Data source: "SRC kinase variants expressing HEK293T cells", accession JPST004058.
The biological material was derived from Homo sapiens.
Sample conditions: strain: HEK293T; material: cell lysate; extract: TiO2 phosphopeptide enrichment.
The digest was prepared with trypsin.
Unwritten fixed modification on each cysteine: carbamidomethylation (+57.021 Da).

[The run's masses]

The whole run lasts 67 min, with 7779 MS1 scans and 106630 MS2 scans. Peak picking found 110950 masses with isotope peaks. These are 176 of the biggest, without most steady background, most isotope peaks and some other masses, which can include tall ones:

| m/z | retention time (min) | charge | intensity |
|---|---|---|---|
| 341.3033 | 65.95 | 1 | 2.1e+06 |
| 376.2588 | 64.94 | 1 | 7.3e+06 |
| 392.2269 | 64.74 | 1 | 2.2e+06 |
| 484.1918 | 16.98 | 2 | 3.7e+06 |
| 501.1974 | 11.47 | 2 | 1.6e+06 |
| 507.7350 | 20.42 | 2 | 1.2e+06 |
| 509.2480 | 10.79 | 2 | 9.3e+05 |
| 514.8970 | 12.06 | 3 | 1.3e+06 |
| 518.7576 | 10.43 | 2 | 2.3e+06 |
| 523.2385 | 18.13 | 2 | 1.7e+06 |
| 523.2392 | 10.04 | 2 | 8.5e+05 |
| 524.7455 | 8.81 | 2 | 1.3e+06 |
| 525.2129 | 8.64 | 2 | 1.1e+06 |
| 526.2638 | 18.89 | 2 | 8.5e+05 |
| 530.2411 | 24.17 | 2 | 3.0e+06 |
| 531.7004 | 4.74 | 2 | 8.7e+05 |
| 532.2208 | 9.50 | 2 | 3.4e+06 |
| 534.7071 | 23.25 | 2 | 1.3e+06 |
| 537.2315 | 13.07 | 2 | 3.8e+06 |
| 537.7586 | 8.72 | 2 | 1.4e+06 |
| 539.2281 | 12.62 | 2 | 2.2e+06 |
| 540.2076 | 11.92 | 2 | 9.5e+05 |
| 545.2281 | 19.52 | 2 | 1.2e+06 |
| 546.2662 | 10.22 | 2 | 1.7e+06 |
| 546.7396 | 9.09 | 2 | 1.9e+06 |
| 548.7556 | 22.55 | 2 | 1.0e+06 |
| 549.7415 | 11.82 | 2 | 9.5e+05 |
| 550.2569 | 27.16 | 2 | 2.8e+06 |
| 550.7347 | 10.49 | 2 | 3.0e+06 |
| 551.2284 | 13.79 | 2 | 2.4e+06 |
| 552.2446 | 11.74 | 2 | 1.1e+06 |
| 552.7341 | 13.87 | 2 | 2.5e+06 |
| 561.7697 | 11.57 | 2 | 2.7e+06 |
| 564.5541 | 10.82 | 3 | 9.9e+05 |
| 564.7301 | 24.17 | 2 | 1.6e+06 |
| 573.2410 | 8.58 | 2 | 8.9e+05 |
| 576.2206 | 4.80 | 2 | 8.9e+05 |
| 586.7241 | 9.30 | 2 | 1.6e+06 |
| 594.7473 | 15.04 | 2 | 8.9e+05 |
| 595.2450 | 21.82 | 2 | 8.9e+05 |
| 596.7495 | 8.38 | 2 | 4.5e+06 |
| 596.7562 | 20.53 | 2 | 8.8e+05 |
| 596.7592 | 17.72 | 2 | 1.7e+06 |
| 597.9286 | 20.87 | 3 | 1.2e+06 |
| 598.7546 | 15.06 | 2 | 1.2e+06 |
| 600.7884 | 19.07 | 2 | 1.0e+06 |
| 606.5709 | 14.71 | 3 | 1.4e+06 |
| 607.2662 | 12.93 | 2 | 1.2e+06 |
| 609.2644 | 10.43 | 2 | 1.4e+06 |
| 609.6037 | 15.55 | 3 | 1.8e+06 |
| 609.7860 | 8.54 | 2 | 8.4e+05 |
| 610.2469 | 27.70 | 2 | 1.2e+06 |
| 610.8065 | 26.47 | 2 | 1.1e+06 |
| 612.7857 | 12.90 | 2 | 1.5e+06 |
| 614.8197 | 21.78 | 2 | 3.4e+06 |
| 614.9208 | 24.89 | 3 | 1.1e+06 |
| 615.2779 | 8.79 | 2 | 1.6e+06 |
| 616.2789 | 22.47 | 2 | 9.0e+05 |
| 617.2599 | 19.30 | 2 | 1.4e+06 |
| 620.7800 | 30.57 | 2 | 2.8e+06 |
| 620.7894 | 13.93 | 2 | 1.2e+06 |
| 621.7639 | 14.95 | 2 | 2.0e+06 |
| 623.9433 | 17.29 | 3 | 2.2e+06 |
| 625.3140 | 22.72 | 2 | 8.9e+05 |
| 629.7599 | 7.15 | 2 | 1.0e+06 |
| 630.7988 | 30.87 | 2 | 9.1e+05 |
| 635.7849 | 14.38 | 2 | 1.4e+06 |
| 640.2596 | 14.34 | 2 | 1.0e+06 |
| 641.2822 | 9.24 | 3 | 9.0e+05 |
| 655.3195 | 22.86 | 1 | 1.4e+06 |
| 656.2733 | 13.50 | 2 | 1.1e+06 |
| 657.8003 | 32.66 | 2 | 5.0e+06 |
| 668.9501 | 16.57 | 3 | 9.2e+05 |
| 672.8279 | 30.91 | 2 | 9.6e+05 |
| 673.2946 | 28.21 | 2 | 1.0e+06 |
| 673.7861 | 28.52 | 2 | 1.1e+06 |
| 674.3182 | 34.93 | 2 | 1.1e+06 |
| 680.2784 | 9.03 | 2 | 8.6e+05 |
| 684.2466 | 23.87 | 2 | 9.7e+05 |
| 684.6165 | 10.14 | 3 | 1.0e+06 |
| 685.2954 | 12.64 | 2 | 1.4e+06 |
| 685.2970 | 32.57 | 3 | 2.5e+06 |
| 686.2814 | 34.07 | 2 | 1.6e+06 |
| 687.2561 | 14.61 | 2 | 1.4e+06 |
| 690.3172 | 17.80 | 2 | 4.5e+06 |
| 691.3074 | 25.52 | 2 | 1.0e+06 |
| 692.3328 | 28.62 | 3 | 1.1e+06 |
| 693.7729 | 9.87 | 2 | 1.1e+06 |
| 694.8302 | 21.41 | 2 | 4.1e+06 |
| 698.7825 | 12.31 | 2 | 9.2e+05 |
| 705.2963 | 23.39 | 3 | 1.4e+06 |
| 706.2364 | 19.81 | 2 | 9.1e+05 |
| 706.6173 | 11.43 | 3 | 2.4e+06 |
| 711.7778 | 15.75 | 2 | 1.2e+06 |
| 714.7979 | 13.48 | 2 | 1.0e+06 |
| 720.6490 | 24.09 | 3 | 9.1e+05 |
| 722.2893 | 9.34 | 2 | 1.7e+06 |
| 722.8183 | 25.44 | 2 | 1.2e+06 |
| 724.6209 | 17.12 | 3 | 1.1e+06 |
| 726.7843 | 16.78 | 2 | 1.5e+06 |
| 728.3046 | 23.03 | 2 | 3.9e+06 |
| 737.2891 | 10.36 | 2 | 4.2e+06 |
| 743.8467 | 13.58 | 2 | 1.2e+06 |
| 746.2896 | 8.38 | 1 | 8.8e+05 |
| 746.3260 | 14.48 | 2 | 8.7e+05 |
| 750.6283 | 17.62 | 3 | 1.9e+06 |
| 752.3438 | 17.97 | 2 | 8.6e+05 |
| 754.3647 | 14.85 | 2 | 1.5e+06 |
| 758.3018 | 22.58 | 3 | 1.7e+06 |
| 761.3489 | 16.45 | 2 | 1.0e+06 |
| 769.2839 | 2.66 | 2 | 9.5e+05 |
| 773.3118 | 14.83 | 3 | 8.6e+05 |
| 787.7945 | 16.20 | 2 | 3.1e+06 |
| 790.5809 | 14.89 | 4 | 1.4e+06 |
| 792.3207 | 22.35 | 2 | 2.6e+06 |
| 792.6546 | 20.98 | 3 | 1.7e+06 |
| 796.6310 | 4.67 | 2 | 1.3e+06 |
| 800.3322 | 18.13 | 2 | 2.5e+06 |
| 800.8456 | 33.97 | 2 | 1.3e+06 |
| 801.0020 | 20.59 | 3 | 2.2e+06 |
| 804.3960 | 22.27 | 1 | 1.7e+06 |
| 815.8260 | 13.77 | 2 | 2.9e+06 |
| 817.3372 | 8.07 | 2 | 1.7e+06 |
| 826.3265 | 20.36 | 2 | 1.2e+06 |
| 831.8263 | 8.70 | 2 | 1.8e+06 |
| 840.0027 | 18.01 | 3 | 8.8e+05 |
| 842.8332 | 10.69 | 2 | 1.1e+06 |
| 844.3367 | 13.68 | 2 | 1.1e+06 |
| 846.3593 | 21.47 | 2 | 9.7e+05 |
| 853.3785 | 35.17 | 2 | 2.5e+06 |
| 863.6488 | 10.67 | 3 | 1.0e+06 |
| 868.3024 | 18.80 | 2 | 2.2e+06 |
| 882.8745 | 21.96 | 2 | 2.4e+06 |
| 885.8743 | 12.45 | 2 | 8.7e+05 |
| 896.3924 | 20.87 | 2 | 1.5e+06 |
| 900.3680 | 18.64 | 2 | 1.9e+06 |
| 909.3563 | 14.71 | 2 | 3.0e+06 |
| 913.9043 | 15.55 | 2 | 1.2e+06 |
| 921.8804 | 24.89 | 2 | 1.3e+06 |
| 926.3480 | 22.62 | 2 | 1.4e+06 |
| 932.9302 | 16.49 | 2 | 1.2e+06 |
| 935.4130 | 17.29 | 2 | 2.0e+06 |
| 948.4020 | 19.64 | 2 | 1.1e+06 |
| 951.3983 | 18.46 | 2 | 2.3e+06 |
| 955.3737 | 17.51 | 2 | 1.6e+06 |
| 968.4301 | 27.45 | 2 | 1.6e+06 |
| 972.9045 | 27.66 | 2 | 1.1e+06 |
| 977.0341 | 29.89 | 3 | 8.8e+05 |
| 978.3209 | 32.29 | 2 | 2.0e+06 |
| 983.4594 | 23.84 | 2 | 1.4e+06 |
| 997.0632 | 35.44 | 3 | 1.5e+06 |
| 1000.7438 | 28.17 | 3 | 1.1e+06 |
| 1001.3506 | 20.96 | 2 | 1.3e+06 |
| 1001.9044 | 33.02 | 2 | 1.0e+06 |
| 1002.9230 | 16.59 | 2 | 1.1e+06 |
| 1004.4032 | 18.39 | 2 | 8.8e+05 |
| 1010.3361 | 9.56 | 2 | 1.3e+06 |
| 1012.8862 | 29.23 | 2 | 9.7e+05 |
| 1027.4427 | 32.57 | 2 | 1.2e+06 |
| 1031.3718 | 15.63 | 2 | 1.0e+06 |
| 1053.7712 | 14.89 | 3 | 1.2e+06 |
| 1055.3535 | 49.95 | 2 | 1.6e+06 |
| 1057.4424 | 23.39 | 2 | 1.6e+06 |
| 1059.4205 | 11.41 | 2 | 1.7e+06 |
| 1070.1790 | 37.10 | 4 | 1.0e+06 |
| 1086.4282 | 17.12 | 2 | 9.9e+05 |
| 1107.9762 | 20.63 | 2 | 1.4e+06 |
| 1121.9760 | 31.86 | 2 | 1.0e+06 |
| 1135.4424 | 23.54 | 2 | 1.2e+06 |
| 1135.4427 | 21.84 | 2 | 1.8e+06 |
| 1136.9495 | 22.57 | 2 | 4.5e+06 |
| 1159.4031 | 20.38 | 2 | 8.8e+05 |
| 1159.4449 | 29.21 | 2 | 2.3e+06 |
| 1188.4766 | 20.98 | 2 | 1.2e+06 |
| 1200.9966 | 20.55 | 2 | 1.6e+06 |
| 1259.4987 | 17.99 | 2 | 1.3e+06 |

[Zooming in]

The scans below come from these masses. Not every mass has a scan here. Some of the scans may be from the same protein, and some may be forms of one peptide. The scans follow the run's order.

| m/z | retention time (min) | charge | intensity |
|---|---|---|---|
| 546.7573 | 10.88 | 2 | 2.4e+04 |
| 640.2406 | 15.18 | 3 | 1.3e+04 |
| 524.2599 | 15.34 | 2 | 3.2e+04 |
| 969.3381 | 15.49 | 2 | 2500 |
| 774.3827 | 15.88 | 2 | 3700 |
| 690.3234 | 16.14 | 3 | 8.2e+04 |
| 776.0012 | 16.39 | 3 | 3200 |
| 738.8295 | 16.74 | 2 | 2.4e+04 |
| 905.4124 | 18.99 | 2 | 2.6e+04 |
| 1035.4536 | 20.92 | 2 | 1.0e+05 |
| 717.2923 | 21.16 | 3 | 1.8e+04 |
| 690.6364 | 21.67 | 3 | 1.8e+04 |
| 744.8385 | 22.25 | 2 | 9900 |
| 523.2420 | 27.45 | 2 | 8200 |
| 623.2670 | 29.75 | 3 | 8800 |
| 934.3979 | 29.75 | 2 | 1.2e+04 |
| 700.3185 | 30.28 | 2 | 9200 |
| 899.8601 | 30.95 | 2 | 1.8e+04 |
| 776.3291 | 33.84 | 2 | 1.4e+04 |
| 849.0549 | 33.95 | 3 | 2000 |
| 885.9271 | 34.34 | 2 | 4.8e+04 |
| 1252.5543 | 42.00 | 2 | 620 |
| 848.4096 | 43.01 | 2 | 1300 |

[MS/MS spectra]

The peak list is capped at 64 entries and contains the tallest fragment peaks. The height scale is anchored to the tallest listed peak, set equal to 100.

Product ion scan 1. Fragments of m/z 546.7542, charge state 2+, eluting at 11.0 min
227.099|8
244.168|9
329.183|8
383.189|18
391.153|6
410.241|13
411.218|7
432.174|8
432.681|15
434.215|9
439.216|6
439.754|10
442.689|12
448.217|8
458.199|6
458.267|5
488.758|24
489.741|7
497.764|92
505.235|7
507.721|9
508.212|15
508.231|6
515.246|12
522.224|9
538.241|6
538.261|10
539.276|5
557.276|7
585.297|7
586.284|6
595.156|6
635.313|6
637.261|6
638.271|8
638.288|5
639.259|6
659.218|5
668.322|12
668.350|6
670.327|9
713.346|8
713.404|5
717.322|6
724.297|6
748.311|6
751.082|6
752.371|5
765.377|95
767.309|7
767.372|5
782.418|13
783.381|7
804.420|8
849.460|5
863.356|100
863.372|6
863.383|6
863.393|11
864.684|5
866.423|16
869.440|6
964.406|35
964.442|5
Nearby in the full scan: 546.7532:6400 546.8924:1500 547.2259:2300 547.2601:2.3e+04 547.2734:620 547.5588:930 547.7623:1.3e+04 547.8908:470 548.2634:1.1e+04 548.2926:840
Labelled peaks: y7+ = 863.356 | y7-H3PO4+ = 765.377 | precursor-H3PO4++ = 497.764 | y8+ = 964.406 | y7-H3PO4++ = 383.189 | y8-H3PO4+ = 866.423 | y4+ = 508.212 | y4-H3PO4+ = 410.241 | y6-H3PO4+ = 668.322 | y2+ = 244.168 | y7++ = 432.174 | b5+ = 585.297 | precursor-NH3++ = 538.241 | b4-NH3+ = 439.216 | y5+ = 637.261 | y5-H3PO4+ = 539.276
Possible peptides: {"KTPEEPS[Phospho]PK": 0.99}

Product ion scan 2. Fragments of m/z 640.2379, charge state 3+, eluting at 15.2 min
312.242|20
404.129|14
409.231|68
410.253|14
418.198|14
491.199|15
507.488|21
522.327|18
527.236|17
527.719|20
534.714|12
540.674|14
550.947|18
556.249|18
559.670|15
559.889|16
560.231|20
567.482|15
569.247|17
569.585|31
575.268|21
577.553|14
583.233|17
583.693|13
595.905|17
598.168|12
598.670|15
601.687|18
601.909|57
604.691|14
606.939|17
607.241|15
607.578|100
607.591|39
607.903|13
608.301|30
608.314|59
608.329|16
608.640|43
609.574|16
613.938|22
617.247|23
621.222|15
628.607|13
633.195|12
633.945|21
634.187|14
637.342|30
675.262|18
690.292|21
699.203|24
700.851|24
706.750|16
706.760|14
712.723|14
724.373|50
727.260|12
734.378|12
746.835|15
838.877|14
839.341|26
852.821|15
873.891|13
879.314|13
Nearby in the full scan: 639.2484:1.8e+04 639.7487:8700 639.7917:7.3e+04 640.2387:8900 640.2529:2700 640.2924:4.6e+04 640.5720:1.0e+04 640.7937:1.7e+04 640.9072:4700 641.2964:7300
Labelled peaks: precursor-H3PO4+++ = 607.578 | y3+ = 409.231 | y6+ = 724.373 | y5+ = 637.342 | b13++ = 699.203 | b14-H3PO4++ = 706.750 | b11++ 13C = 598.670 | y15-NH3++ = 879.314 | b11++ = 598.168
Possible peptides: {"GSS[Phospho]DGRGS[Phospho]DSESDLPHR": 0.25, "GS[Phospho]SDGRGS[Phospho]DSESDLPHR": 0.20, "GS[Phospho]S[Phospho]DGRGSDSESDLPHR": 0.15, "GSS[Phospho]DGRGSDS[Phospho]ESDLPHR": 0.15, "something unlisted": 0.25}
The peaks do not settle the modification site.

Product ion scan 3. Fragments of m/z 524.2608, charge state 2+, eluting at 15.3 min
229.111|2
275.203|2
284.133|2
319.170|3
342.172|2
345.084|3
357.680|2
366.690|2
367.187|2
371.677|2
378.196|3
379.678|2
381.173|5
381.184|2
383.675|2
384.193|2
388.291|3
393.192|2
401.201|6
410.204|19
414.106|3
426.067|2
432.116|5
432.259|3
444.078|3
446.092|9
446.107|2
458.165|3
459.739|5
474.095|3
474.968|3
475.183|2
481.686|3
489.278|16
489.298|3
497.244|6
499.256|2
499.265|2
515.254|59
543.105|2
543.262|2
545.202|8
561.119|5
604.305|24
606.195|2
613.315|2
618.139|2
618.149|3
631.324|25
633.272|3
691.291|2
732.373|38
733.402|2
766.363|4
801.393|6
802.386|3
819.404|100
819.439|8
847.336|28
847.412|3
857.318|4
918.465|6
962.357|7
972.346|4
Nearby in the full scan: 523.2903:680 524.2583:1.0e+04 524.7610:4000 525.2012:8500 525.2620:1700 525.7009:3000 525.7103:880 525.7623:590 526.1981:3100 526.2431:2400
Labelled peaks: y6+ = 819.404 | precursor-H2O++ = 515.254 | y5+ = 732.373 | y4+ = 631.324 | y6++ = 410.204 | internal-STY[Phospho]I = 545.202 | y6-H2O+ = 801.393 | y7+ = 918.465 | y6-H2O++ = 401.201 | y7++ = 459.739 | internal-STY[Phospho] = 432.116 | y3+ = 388.291 | y6-NH3+ = 802.386 | internal-STY[Phospho]-H2O = 414.106 | internal-TY[Phospho] = 345.084 | internal-TY[Phospho]I = 458.165 | y5++ = 366.690 | y2+ = 275.203 | y5-H2O++ = 357.680 | y4-H2O+ = 613.315
Possible peptides: {"EVSTY[Phospho]IKK": 0.99}

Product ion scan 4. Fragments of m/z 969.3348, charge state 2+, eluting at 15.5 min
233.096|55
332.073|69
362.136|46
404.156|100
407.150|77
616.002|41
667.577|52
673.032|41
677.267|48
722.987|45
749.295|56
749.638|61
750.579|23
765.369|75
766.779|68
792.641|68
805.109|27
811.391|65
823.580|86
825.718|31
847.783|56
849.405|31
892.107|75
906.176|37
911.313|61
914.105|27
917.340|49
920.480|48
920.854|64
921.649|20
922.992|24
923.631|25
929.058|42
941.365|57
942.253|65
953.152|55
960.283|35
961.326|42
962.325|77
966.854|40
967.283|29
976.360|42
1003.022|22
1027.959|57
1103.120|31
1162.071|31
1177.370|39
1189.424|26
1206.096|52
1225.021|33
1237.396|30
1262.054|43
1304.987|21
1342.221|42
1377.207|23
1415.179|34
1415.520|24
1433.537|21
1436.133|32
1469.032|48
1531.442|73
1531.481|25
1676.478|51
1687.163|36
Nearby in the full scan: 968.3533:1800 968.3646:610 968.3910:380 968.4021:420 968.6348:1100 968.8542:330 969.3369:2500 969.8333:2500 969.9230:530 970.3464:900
Labelled peaks: b3+ = 407.150 | y14++ = 847.783 | b8-NH3+ = 961.326 | y8+ = 960.283 | y13+ = 1531.481 | y13-H3PO4+ = 1433.537
Possible peptides: {"NEYPEEESSDGDEDS[Phospho]R": 0.30, "NEYPEEESS[Phospho]DGDEDSR": 0.20, "NEYPEEES[Phospho]SDGDEDSR": 0.15, "something unlisted": 0.35}
The peaks do not settle the modification site.

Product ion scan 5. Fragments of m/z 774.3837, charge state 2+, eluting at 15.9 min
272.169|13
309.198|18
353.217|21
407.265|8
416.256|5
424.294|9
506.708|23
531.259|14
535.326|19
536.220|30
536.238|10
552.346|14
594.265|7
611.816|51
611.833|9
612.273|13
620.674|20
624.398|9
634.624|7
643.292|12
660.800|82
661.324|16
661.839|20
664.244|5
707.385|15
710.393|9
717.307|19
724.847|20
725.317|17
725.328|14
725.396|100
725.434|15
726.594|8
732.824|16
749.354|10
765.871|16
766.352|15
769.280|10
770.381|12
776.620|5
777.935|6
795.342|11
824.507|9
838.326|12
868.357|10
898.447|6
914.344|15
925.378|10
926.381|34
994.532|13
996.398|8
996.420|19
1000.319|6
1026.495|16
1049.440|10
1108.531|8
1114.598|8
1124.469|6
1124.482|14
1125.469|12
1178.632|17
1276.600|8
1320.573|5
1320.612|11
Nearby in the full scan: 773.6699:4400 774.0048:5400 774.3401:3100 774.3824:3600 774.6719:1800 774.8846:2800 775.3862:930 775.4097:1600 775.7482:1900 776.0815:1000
Labelled peaks: precursor-H3PO4++ = 725.396 | y14++ = 660.800 | y14-H3PO4++ = 611.816 | y4+ = 536.220 | y15++ = 724.847 | y10+ = 996.420 | b6-NH3+ = 535.326 | b14-H3PO4+ = 1178.632 | y12-H3PO4+ = 1026.495 | precursor-NH3++ = 765.871 | b6+ = 552.346 | y2+ = 272.169 | y13++ = 612.273 | b12-H2O+ = 994.532 | y8-H3PO4+ = 770.381 | y14+ = 1320.612 | y11-H2O+ = 1049.440 | y8+ = 868.357 | y9+ = 925.378 | b4+ = 424.294 | b4-NH3+ = 407.265 | b14+ = 1276.600 | y10-H3PO4+ = 898.447 | y12+ = 1124.469
Possible peptides: {"VKPVGAAGGSSTPS[Phospho]PR": 0.85, "VKPVGAAGGSST[Phospho]PSPR": 0.05}
The peaks do not settle the modification site.

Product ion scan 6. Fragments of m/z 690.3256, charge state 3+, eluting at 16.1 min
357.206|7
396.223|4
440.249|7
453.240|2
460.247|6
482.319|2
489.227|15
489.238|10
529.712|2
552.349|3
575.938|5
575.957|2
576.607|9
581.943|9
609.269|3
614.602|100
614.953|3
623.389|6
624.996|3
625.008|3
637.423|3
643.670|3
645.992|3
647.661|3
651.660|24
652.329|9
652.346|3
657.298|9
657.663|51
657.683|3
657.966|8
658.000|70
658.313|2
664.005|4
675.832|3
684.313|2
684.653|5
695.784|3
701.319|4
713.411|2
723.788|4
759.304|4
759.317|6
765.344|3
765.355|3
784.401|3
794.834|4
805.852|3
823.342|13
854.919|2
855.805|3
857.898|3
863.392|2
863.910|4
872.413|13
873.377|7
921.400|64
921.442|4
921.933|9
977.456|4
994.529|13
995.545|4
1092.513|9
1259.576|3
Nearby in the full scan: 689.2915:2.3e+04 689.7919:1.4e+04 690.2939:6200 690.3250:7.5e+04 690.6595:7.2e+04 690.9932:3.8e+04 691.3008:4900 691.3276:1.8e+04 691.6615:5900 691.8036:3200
Labelled peaks: y18+++ = 614.602 | precursor-H3PO4+++ 13C = 658.000 | y18++ = 921.400 | precursor-H3PO4+++ = 657.663 | y8++ = 489.227 | y18-H3PO4++ = 872.413 | y16++ = 823.342 | b12-H3PO4+ = 994.529 | b12+ = 1092.513 | y19+++ = 657.298 | y8-H3PO4++ = 440.249 | y6++ = 357.206 | b7+ = 623.389 | y4+ = 460.247 | y14++ = 759.317 | precursor-NH3+++ = 684.653 | y8+ = 977.456 | y13++ = 723.788 | internal-PVGAA = 396.223 | y15++ = 794.834 | b6+ = 552.349 | precursor-H2O+++ = 684.313 | y6+ = 713.411 | y7-NH3+ = 863.392
Possible peptides: {"VKPVGAAGGSST[Phospho]PS[Phospho]PRPSTR": 0.45, "VKPVGAAGGS[Phospho]STPS[Phospho]PRPSTR": 0.25, "VKPVGAAGGSS[Phospho]TPS[Phospho]PRPSTR": 0.15}
The peaks do not settle the modification site.

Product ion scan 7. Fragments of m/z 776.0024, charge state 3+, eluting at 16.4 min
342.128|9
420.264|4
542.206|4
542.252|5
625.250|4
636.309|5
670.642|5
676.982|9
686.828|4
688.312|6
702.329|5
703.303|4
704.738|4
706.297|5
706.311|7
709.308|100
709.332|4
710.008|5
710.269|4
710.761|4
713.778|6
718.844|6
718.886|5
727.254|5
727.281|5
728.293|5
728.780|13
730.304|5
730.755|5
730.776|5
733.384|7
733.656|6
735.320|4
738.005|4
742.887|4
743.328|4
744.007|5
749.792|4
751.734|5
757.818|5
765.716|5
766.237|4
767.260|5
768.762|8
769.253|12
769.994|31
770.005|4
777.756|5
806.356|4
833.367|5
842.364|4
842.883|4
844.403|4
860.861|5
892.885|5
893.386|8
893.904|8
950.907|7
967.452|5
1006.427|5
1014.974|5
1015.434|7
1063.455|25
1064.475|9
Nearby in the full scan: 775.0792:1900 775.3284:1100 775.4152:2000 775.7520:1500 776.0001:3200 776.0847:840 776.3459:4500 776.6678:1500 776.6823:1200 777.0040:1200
Labelled peaks: precursor-H2O+++ = 769.994 | y19++ = 1063.455 | y16++ 13C = 893.386 | y16++ = 892.885 | y18-NH3++ = 1006.427 | y15-H2O++ = 833.367 | y9++ = 542.252 | y13++ = 735.320 | y15++ = 842.364 | precursor-H3PO4+++ = 743.328 | b6-H2O+ = 625.250 | b5+ = 542.206
Possible peptides: {"EAPEDTVDAGEEGS[Phospho]RREEAAK": 0.90}

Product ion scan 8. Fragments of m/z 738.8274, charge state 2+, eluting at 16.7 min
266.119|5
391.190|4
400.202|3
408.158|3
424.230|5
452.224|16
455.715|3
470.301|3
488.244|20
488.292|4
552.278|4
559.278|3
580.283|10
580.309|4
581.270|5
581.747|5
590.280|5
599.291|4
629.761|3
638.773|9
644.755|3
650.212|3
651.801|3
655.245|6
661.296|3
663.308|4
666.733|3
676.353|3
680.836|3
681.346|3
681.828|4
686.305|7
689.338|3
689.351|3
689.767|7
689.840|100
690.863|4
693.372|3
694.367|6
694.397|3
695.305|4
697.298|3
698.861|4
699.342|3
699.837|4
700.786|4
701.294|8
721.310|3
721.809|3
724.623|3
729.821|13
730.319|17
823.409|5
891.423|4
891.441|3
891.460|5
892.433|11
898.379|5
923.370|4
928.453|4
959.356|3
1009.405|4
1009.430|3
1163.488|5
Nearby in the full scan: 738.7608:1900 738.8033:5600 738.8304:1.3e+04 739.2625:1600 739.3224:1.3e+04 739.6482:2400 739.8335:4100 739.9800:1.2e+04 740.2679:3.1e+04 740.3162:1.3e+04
Labelled peaks: precursor-H3PO4++ = 689.840 | y4+ = 488.244 | precursor-NH3++ = 730.319 | b4+ = 452.224 | precursor-H2O++ = 729.821 | b5+ = 580.283 | y10++ = 638.773 | y6-H3PO4+ = 686.305 | y5+ = 655.245 | y9++ = 581.747 | a4+ = 424.230 | y3+ = 391.190 | y11++ = 695.305 | y7-H3PO4++ = 400.202 | b6+ = 693.372 | b8-H3PO4+ = 891.441 | y10-H2O++ = 629.761 | b6-NH3+ = 676.353
Possible peptides: {"SINHQIES[Phospho]PSER": 0.99}

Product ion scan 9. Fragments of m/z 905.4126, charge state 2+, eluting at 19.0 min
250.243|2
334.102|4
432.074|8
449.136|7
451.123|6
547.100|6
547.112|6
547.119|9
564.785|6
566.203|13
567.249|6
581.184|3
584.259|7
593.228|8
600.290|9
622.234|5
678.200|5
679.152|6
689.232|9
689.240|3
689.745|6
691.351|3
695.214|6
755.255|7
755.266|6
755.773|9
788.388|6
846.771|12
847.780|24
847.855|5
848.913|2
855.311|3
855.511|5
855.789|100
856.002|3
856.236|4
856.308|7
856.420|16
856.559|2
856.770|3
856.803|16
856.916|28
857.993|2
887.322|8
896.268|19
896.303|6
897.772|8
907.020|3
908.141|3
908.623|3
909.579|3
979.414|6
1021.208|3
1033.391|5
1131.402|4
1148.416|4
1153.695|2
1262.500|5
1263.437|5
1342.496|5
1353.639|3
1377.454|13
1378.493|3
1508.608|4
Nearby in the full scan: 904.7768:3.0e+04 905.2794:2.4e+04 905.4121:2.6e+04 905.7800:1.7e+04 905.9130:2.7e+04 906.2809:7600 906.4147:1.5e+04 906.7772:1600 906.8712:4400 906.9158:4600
Labelled peaks: nothing assigned
Possible peptides: no reliable match

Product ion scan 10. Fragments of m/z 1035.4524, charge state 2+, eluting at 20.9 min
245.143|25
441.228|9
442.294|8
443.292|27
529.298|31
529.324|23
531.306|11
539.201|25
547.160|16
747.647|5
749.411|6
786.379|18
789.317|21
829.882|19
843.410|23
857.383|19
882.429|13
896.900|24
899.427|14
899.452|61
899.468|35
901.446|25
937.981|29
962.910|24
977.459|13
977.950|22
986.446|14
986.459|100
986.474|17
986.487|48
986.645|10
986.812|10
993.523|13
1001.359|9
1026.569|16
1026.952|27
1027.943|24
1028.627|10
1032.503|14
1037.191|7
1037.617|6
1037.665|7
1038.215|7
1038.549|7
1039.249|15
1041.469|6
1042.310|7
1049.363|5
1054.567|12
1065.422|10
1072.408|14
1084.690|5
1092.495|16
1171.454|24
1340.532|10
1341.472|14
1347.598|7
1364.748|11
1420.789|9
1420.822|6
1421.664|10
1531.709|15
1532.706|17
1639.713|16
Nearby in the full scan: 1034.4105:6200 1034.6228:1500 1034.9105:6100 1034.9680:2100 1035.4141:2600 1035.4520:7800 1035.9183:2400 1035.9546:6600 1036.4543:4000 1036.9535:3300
Labelled peaks: precursor-H3PO4++ = 986.459 | y9+ = 899.452 | y5+ = 529.298 | precursor-NH3++ = 1026.952 | b4+ = 539.201 | b10+ = 1171.454 | y15+ 13C = 1532.706 | y15+ = 1531.709 | y9-NH3+ = 882.429 | b4-H3PO4+ = 441.228 | b8+ = 1001.359
Possible peptides: {"RS[Phospho]SQPS[Phospho]PTAVPASDSPPTK": 0.40, "RSS[Phospho]QPS[Phospho]PTAVPASDSPPTK": 0.15, "something unlisted": 0.45}
The peaks do not settle the modification site.

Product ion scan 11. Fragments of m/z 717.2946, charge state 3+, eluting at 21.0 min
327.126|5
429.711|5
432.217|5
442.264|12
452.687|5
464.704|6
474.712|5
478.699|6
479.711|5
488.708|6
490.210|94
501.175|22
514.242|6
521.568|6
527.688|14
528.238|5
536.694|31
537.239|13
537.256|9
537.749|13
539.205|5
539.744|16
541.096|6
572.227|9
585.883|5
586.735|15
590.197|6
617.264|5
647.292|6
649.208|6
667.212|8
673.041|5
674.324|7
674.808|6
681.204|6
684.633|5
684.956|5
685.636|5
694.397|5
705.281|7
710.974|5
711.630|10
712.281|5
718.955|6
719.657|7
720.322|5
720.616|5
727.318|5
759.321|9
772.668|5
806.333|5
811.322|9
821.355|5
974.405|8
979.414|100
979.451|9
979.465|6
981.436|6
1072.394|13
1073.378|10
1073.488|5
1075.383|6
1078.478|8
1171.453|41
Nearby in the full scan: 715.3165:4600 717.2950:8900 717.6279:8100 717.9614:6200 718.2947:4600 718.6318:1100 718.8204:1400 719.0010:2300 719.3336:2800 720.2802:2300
Labelled peaks: y9+ = 979.414 | y9++ = 490.210 | b10+ = 1171.453 | b9++ = 536.694 | b8++ = 501.175 | y10++ = 539.744 | b9-H2O++ = 527.688 | b10-H3PO4++ = 537.239 | b9+ = 1072.394 | y4+ = 442.264 | precursor-NH3+++ = 711.630 | y7+ = 811.322 | y10+ = 1078.478 | b9-H3PO4+ = 974.405 | y13++ = 674.324 | b6-H3PO4+ = 705.281 | y15++ = 806.333 | precursor-H3PO4+++ = 684.633 | y12-NH3++ = 617.264 | b10-H3PO4+ = 1073.488 | b4+ = 539.205
Possible peptides: {"RS[Phospho]SQPS[Phospho]PTAVPASDS[Phospho]PPTK": 0.30, "RSS[Phospho]QPS[Phospho]PTAVPASDS[Phospho]PPTK": 0.30, "RS[Phospho]SQPS[Phospho]PTAVPAS[Phospho]DSPPTK": 0.10, "RSS[Phospho]QPS[Phospho]PTAVPAS[Phospho]DSPPTK": 0.10, "something unlisted": 0.20}
The peaks do not settle the modification site.

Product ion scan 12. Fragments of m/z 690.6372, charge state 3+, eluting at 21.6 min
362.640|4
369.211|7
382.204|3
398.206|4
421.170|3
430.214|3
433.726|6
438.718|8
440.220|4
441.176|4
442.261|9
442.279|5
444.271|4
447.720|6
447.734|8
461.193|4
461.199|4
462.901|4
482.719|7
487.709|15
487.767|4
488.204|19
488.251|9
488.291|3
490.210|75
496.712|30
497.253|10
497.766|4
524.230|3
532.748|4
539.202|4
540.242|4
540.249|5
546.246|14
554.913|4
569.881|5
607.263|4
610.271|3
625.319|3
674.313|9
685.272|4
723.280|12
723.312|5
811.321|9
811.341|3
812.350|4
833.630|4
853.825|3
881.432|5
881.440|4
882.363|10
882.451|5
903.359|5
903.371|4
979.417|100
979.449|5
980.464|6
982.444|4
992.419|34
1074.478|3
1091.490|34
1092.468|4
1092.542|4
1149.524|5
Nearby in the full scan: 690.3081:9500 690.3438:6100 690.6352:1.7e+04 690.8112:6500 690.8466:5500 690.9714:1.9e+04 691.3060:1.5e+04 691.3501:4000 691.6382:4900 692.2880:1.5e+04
Labelled peaks: y9+ = 979.417 | y9++ = 490.210 | b9+ = 992.419 | b10+ = 1091.490 | b9++ = 496.712 | b9-NH3++ = 488.204 | b9-H2O++ = 487.709 | b10++ = 546.246 | b6+ = 723.280 | y8+ = 882.363 | b10-H3PO4++ = 497.253 | y7+ = 811.321 | y4+ = 442.261 | y13++ = 674.313 | internal-PTAV = 369.211 | b9-H3PO4++ = 447.720 | y11+ = 1149.524 | b17-NH3++ = 903.359 | b8-H2O+ = 903.371 | b8++ = 461.193 | y9-H3PO4+ = 881.440 | b10-NH3+ = 1074.478 | y13-H3PO4++ = 625.319
Possible peptides: {"RSSQPS[Phospho]PTAVPASDS[Phospho]PPTK": 0.30, "RSS[Phospho]QPSPTAVPASDS[Phospho]PPTK": 0.25, "RS[Phospho]SQPSPTAVPASDS[Phospho]PPTK": 0.25, "something unlisted": 0.20}
The peaks do not settle the modification site.

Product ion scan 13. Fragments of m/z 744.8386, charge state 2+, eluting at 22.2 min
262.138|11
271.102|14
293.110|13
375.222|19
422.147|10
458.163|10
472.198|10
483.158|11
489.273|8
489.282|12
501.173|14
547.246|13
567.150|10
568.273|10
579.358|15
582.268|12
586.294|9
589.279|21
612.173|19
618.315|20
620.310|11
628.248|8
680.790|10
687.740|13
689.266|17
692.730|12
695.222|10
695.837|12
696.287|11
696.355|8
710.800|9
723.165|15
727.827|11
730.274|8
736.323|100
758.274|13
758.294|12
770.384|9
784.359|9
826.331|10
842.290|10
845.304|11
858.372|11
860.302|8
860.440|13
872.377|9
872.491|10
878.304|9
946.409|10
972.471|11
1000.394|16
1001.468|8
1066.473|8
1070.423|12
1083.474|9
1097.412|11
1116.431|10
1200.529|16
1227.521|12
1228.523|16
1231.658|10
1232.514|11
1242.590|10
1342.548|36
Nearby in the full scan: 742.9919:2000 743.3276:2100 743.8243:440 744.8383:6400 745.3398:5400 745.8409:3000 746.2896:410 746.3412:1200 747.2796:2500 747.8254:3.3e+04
Labelled peaks: precursor-NH3++ = 736.323 | b10+ = 1342.548 | y5+ = 618.315 | y3+ = 375.222 | b7+ = 1000.394 | b9+ 13C = 1228.523 | b3+ = 501.173 | y7+ = 860.440 | b5+ = 758.274 | b9+ = 1227.521 | precursor-H3PO4++ = 695.837 | b8-NH3+ = 1097.412 | b3-H2O+ = 483.158 | y2+ = 262.138 | y10++ = 680.790 | y4+ = 489.273 | a5+ = 730.274
Possible peptides: {"KEY[Phospho]QEIENLDK": 0.99}

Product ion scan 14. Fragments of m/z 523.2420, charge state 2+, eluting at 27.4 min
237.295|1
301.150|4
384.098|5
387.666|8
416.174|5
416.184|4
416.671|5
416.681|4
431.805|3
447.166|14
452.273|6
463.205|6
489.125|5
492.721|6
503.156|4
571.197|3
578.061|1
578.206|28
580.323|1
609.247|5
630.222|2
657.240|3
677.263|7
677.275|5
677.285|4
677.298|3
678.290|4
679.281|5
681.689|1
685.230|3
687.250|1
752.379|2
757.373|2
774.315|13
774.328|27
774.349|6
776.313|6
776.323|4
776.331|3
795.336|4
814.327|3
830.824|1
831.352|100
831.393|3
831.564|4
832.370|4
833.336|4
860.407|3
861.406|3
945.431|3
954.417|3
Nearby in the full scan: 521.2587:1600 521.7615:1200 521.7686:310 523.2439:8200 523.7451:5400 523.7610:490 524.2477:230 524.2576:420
Labelled peaks: y7+ = 831.352 | y4+ = 578.206 | y6+ = 774.328 | y3+ = 447.166 | y6++ = 387.666 | y5+ = 677.275 | y7++ = 416.174 | y7-NH3+ = 814.327 | internal-PVMY[Phospho] = 571.197
Possible peptides: {"TLGPVMY[Phospho]GK": 0.99}

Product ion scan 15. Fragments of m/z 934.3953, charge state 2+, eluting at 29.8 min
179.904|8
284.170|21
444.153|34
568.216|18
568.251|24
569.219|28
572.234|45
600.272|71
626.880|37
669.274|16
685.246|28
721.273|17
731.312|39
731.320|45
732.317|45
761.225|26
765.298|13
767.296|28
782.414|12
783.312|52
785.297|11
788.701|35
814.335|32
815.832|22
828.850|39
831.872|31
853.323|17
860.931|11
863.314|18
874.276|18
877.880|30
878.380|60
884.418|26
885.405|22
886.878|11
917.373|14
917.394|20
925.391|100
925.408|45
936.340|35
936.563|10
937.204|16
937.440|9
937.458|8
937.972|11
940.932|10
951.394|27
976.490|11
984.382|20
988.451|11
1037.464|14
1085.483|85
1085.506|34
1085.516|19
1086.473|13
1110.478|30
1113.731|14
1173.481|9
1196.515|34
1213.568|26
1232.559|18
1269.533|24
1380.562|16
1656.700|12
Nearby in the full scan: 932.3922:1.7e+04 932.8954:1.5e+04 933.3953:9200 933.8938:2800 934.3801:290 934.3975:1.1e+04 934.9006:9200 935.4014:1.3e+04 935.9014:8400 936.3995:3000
Labelled peaks: precursor-H2O++ = 925.391 | y9+ = 1085.483 | y5+ = 600.272 | b6+ = 783.312 | y6+ = 731.312 | y13++ = 828.850 | y10-NH3+ = 1196.515 | internal-IY[Phospho]S = 444.153 | b8+ = 951.394 | precursor-H3PO4++ = 885.405 | y2+ = 284.170 | y7+ = 917.394 | b4+ = 568.216 | b6-H2O+ = 765.298 | y13+ = 1656.700
Possible peptides: {"NPIY[Phospho]SQPAWMNDSHK": 0.99}

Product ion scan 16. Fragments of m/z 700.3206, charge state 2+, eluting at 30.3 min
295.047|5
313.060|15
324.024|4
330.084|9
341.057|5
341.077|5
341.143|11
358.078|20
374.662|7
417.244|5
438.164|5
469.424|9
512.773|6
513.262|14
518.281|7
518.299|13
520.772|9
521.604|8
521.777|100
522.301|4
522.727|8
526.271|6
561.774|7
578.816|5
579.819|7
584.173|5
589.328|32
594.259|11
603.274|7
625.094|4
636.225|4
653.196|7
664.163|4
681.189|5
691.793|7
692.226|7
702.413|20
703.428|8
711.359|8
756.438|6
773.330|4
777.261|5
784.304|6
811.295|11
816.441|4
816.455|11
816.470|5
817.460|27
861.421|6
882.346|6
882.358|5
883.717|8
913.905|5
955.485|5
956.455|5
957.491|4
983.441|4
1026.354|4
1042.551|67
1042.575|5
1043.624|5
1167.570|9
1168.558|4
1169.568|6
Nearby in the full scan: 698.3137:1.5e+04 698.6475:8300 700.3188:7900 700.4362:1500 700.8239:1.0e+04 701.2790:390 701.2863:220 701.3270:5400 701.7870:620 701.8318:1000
Labelled peaks: y9++ = 521.777 | y9+ = 1042.551 | y5+ = 589.328 | y6+ = 702.413 | b2+ = 358.078 | y9-NH3++ = 513.262 | y7+ = 816.455 | internal-NPE = 341.143 | b6+ = 811.295 | a2+ = 330.084 | y9-H2O++ = 512.773 | b5-NH3+ = 681.189 | b4+ = 584.173 | y3+ = 417.244
Possible peptides: {"Y[Phospho]NPENLATLER": 0.99}

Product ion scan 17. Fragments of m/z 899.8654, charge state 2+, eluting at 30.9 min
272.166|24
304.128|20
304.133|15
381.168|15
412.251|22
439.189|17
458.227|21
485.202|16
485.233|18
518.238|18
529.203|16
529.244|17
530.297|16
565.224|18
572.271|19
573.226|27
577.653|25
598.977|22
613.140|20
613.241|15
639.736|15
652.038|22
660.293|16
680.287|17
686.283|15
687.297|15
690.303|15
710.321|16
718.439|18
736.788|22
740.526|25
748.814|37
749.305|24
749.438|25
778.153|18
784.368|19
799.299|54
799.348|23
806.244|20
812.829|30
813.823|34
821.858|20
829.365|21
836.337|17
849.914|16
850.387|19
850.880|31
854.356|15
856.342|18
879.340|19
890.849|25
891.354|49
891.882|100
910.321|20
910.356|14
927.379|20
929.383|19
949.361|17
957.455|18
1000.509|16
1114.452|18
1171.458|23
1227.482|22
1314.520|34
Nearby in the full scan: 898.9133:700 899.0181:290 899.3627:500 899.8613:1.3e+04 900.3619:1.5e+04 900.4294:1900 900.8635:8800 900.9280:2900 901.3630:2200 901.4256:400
Labelled peaks: y7+ = 799.299 | precursor-NH3++ = 891.354 | y12+ = 1314.520 | precursor-H3PO4++ = 850.880 | y14++ = 812.829 | precursor-H2O++ = 890.849 | y11+ = 1227.482 | b3-H2O+ = 304.128 | y8-NH3+ = 910.321 | y6-H3PO4+ = 572.271 | y15++ = 856.342 | b4+ = 485.202 | y5+ = 613.241 | y13-H3PO4++ = 690.303 | b8-H2O+ = 854.356 | b7+ = 686.283
Possible peptides: {"SSFYSGGWQEGSSS[Phospho]PR": 0.60, "SSFYSGGWQEGS[Phospho]SSPR": 0.15, "SSFYSGGWQEGSS[Phospho]SPR": 0.10}
The peaks do not settle the modification site.

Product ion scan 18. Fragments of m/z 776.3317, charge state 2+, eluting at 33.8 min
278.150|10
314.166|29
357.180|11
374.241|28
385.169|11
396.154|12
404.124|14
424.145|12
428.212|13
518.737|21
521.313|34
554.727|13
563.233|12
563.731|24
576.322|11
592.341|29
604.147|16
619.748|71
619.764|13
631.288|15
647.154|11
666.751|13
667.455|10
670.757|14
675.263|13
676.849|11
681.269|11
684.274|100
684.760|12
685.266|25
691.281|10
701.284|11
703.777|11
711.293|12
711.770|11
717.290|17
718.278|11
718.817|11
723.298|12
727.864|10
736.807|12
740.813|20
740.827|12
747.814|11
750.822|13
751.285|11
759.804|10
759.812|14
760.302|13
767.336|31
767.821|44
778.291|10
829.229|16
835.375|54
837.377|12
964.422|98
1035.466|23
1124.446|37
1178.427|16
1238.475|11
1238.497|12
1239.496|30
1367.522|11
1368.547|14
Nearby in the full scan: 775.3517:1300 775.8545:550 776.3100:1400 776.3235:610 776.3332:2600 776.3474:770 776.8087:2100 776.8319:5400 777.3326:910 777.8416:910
Labelled peaks: y10++ = 684.274 | y7+ = 964.422 | y9++ = 619.748 | y6+ = 835.375 | precursor-NH3++ = 767.821 | y8+ = 1124.446 | y4+ = 521.313 | precursor-H2O++ = 767.336 | y5+ = 592.341 | b3+ = 314.166 | y3+ = 374.241 | y11++ = 740.813 | b6+ = 717.290 | internal-CEY[Phospho]A = 604.147 | b9+ = 1178.427 | internal-ENC = 404.124 | y10-H2O++ = 675.263 | b4+ = 428.212 | y9+ = 1238.497 | y10+ = 1367.522 | internal-NCEY[Phospho] = 647.154 | internal-IEN = 357.180
Possible peptides: {"AIENCEY[Phospho]AFNLK": 0.99}

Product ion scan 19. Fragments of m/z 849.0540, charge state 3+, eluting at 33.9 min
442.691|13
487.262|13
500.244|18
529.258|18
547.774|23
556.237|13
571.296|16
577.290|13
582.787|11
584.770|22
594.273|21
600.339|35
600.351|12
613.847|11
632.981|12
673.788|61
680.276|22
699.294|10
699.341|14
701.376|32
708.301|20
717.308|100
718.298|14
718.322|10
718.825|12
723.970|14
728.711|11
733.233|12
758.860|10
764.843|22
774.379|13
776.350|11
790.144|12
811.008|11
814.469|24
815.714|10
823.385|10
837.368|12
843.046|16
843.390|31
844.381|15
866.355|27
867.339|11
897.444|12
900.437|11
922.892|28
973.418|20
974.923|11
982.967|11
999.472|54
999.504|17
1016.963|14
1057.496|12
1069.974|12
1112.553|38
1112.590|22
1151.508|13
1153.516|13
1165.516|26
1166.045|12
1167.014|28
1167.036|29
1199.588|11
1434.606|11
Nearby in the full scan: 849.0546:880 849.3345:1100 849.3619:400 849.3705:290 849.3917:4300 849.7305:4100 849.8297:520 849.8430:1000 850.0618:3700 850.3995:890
Labelled peaks: y11++ = 717.308 | y10++ = 673.788 | b9+ = 999.472 | b10+ = 1112.553 | y5+ = 600.339 | y6+ = 701.376 | precursor-NH3+++ = 843.390 | b15++ = 922.892 | b14++ = 866.355 | y19++ = 1165.516 | y7+ = 814.469 | b10-H2O++ = 547.774 | y12-H2O++ = 764.843 | y9-H2O++ = 584.770 | b16++ = 973.418 | y11-H2O++ = 708.301 | b5+ = 529.258 | b9++ = 500.244 | precursor-H2O+++ = 843.046 | b19++ = 1151.508 | y8+ = 1057.496 | b11+ = 1199.588 | y13++ = 823.385
Possible peptides: {"SKPESNEQVLSCEY[Phospho]ITLNEPK": 0.99}

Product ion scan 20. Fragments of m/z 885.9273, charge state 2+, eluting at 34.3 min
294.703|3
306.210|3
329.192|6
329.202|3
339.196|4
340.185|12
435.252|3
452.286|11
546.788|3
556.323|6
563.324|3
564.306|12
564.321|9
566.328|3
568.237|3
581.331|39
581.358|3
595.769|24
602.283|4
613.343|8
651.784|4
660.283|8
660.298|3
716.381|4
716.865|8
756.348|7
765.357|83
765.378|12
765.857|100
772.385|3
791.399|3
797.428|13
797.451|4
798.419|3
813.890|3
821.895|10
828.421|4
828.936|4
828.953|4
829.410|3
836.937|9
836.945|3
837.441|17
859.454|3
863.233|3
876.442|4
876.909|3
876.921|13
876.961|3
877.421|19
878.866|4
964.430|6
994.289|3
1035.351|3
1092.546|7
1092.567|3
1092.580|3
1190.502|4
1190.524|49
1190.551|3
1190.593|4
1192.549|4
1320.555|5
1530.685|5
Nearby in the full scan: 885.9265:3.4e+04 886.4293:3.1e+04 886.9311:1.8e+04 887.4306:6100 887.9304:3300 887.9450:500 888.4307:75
Labelled peaks: y14++ 13C = 765.857 | y14++ = 765.357 | y11+ = 1190.524 | b5+ = 581.331 | y11++ = 595.769 | precursor-NH3++ = 877.421 | precursor-H2O++ = 876.921 | y8+ = 797.428 | internal-PLE = 340.185 | b5-NH3+ = 564.306 | b4+ = 452.286 | y15++ = 821.895 | precursor-H3PO4++ = 836.937 | y6+ = 613.343 | y12++ = 660.283 | y14-H2O++ = 756.348 | y11-H3PO4+ = 1092.546 | y3+ = 329.192 | y9+ = 964.430 | y5+ = 556.323 | y12-NH3++ = 651.784 | b8-H3PO4+ = 876.442 | b3+ = 339.196 | b5-H2O+ = 563.324 | b4-NH3+ = 435.252
Possible peptides: {"QLPLEPES[Phospho]PSGQVGPR": 0.98}

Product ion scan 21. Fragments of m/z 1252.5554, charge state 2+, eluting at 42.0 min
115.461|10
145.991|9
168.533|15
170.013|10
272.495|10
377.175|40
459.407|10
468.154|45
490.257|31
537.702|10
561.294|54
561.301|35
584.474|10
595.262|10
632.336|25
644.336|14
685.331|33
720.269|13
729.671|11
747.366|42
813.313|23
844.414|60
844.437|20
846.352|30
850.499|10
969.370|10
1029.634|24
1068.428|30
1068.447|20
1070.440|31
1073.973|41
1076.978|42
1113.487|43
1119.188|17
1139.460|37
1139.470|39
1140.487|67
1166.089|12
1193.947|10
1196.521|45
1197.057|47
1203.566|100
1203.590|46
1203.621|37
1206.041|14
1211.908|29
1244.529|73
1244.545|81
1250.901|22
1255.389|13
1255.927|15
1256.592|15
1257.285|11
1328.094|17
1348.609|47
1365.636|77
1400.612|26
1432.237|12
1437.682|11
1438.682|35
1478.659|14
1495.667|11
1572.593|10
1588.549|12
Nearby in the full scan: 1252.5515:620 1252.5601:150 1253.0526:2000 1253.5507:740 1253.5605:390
Labelled peaks: precursor-H3PO4++ = 1203.566 | b11+ = 1365.636 | y8+ = 844.414 | b11-NH3+ = 1348.609 | b6+ = 747.366 | y3+ = 377.175 | y11+ = 1139.470 | y5+ = 561.301 | y4+ = 490.257 | y10+ = 1068.428 | y6+ = 632.336
Possible peptides: {"ILEYNNENDFLAGS[Phospho]PDAAIDSR": 0.90}

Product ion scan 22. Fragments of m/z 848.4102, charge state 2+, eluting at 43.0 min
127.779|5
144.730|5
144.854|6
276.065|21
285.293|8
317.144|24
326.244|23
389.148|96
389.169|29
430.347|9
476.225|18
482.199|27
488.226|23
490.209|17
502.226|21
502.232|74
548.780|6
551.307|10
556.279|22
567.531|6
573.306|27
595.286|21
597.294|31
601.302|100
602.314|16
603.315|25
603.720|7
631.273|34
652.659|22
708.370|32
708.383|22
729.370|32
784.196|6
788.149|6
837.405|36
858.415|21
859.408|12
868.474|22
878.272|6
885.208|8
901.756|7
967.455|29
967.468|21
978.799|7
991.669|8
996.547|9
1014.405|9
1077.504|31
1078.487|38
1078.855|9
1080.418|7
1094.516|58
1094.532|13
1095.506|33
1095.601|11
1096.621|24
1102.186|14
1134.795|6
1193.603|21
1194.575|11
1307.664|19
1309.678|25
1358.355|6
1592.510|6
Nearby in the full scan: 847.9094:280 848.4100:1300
Labelled peaks: b5+ = 601.302 | b3+ = 389.148 | b4+ = 502.232 | y9+ = 1094.516 | y7+ = 837.405 | y6+ = 708.370 | y10++ = 597.294 | y4+ = 482.199 | a5+ = 573.306 | internal-ILV = 326.244 | y8-H3PO4+ = 868.474 | b2+ = 276.065 | y5+ = 595.286 | y10-H3PO4+ = 1095.601 | y9-H3PO4+ = 996.547
Possible peptides: {"CDILVQEELLAS[Phospho]PK selected as M+1": 0.90}

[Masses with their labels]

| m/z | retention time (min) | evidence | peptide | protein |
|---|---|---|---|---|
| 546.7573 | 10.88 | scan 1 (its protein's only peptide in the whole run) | KTPEEPS[Phospho]PK | SLC35C1 (rests on one peptide) |
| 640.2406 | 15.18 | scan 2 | GSS[Phospho]DGRGS[Phospho]DSESDLPHR (only a guess) | LIMCH1, if the peptide is right |
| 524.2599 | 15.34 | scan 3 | EVSTY[Phospho]IKK | EEF1A1 (or a close relative) |
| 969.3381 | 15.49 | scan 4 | NEYPEEESSDGDEDS[Phospho]R (only a guess) | SLC7A6OS, if the peptide is right |
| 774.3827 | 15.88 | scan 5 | VKPVGAAGGSSTPS[Phospho]PR (site uncertain) | KLRG2 |
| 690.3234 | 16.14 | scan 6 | VKPVGAAGGSST[Phospho]PS[Phospho]PRPSTR (site uncertain) | KLRG2 |
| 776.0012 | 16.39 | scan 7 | EAPEDTVDAGEEGS[Phospho]RREEAAK | CEP164 |
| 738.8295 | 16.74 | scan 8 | SINHQIES[Phospho]PSER | LIMCH1 |
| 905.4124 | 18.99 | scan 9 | unknown | - |
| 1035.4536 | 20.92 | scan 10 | RS[Phospho]SQPS[Phospho]PTAVPASDSPPTK (only a guess) | MAP7D1, if the peptide is right |
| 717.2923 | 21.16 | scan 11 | RS[Phospho]SQPS[Phospho]PTAVPASDS[Phospho]PPTK (only a guess) | MAP7D1, if the peptide is right |
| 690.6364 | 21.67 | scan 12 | RSSQPS[Phospho]PTAVPASDS[Phospho]PPTK (only a guess) | MAP7D1, if the peptide is right |
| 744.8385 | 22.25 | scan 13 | KEY[Phospho]QEIENLDK | ASDURF |
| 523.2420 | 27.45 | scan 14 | TLGPVMY[Phospho]GK | C15orf39 |
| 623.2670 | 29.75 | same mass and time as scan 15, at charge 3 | NPIY[Phospho]SQPAWMNDSHK | TUT7 |
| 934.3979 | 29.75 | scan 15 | NPIY[Phospho]SQPAWMNDSHK | TUT7 |
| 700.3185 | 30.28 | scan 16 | Y[Phospho]NPENLATLER | EIF3K |
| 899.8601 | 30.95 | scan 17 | SSFYSGGWQEGSSS[Phospho]PR (site uncertain) | ZBTB8A |
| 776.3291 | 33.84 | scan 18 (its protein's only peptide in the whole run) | AIENCEY[Phospho]AFNLK | SMAD2 (rests on one peptide) |
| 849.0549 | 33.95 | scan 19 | SKPESNEQVLSCEY[Phospho]ITLNEPK | TRUB1 |
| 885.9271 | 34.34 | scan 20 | QLPLEPES[Phospho]PSGQVGPR | MAP7D1 |
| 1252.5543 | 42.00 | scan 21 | ILEYNNENDFLAGS[Phospho]PDAAIDSR | MEX3A |
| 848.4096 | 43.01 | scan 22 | CDILVQEELLAS[Phospho]PK selected as M+1 | - |

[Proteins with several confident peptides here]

- Scans 5 and 6: 2 peptides of Killer cell lectin-like receptor subfamily G member 2 (KLRG2, A4D1S0). These scans cover residues 130-149 of its 409 residues.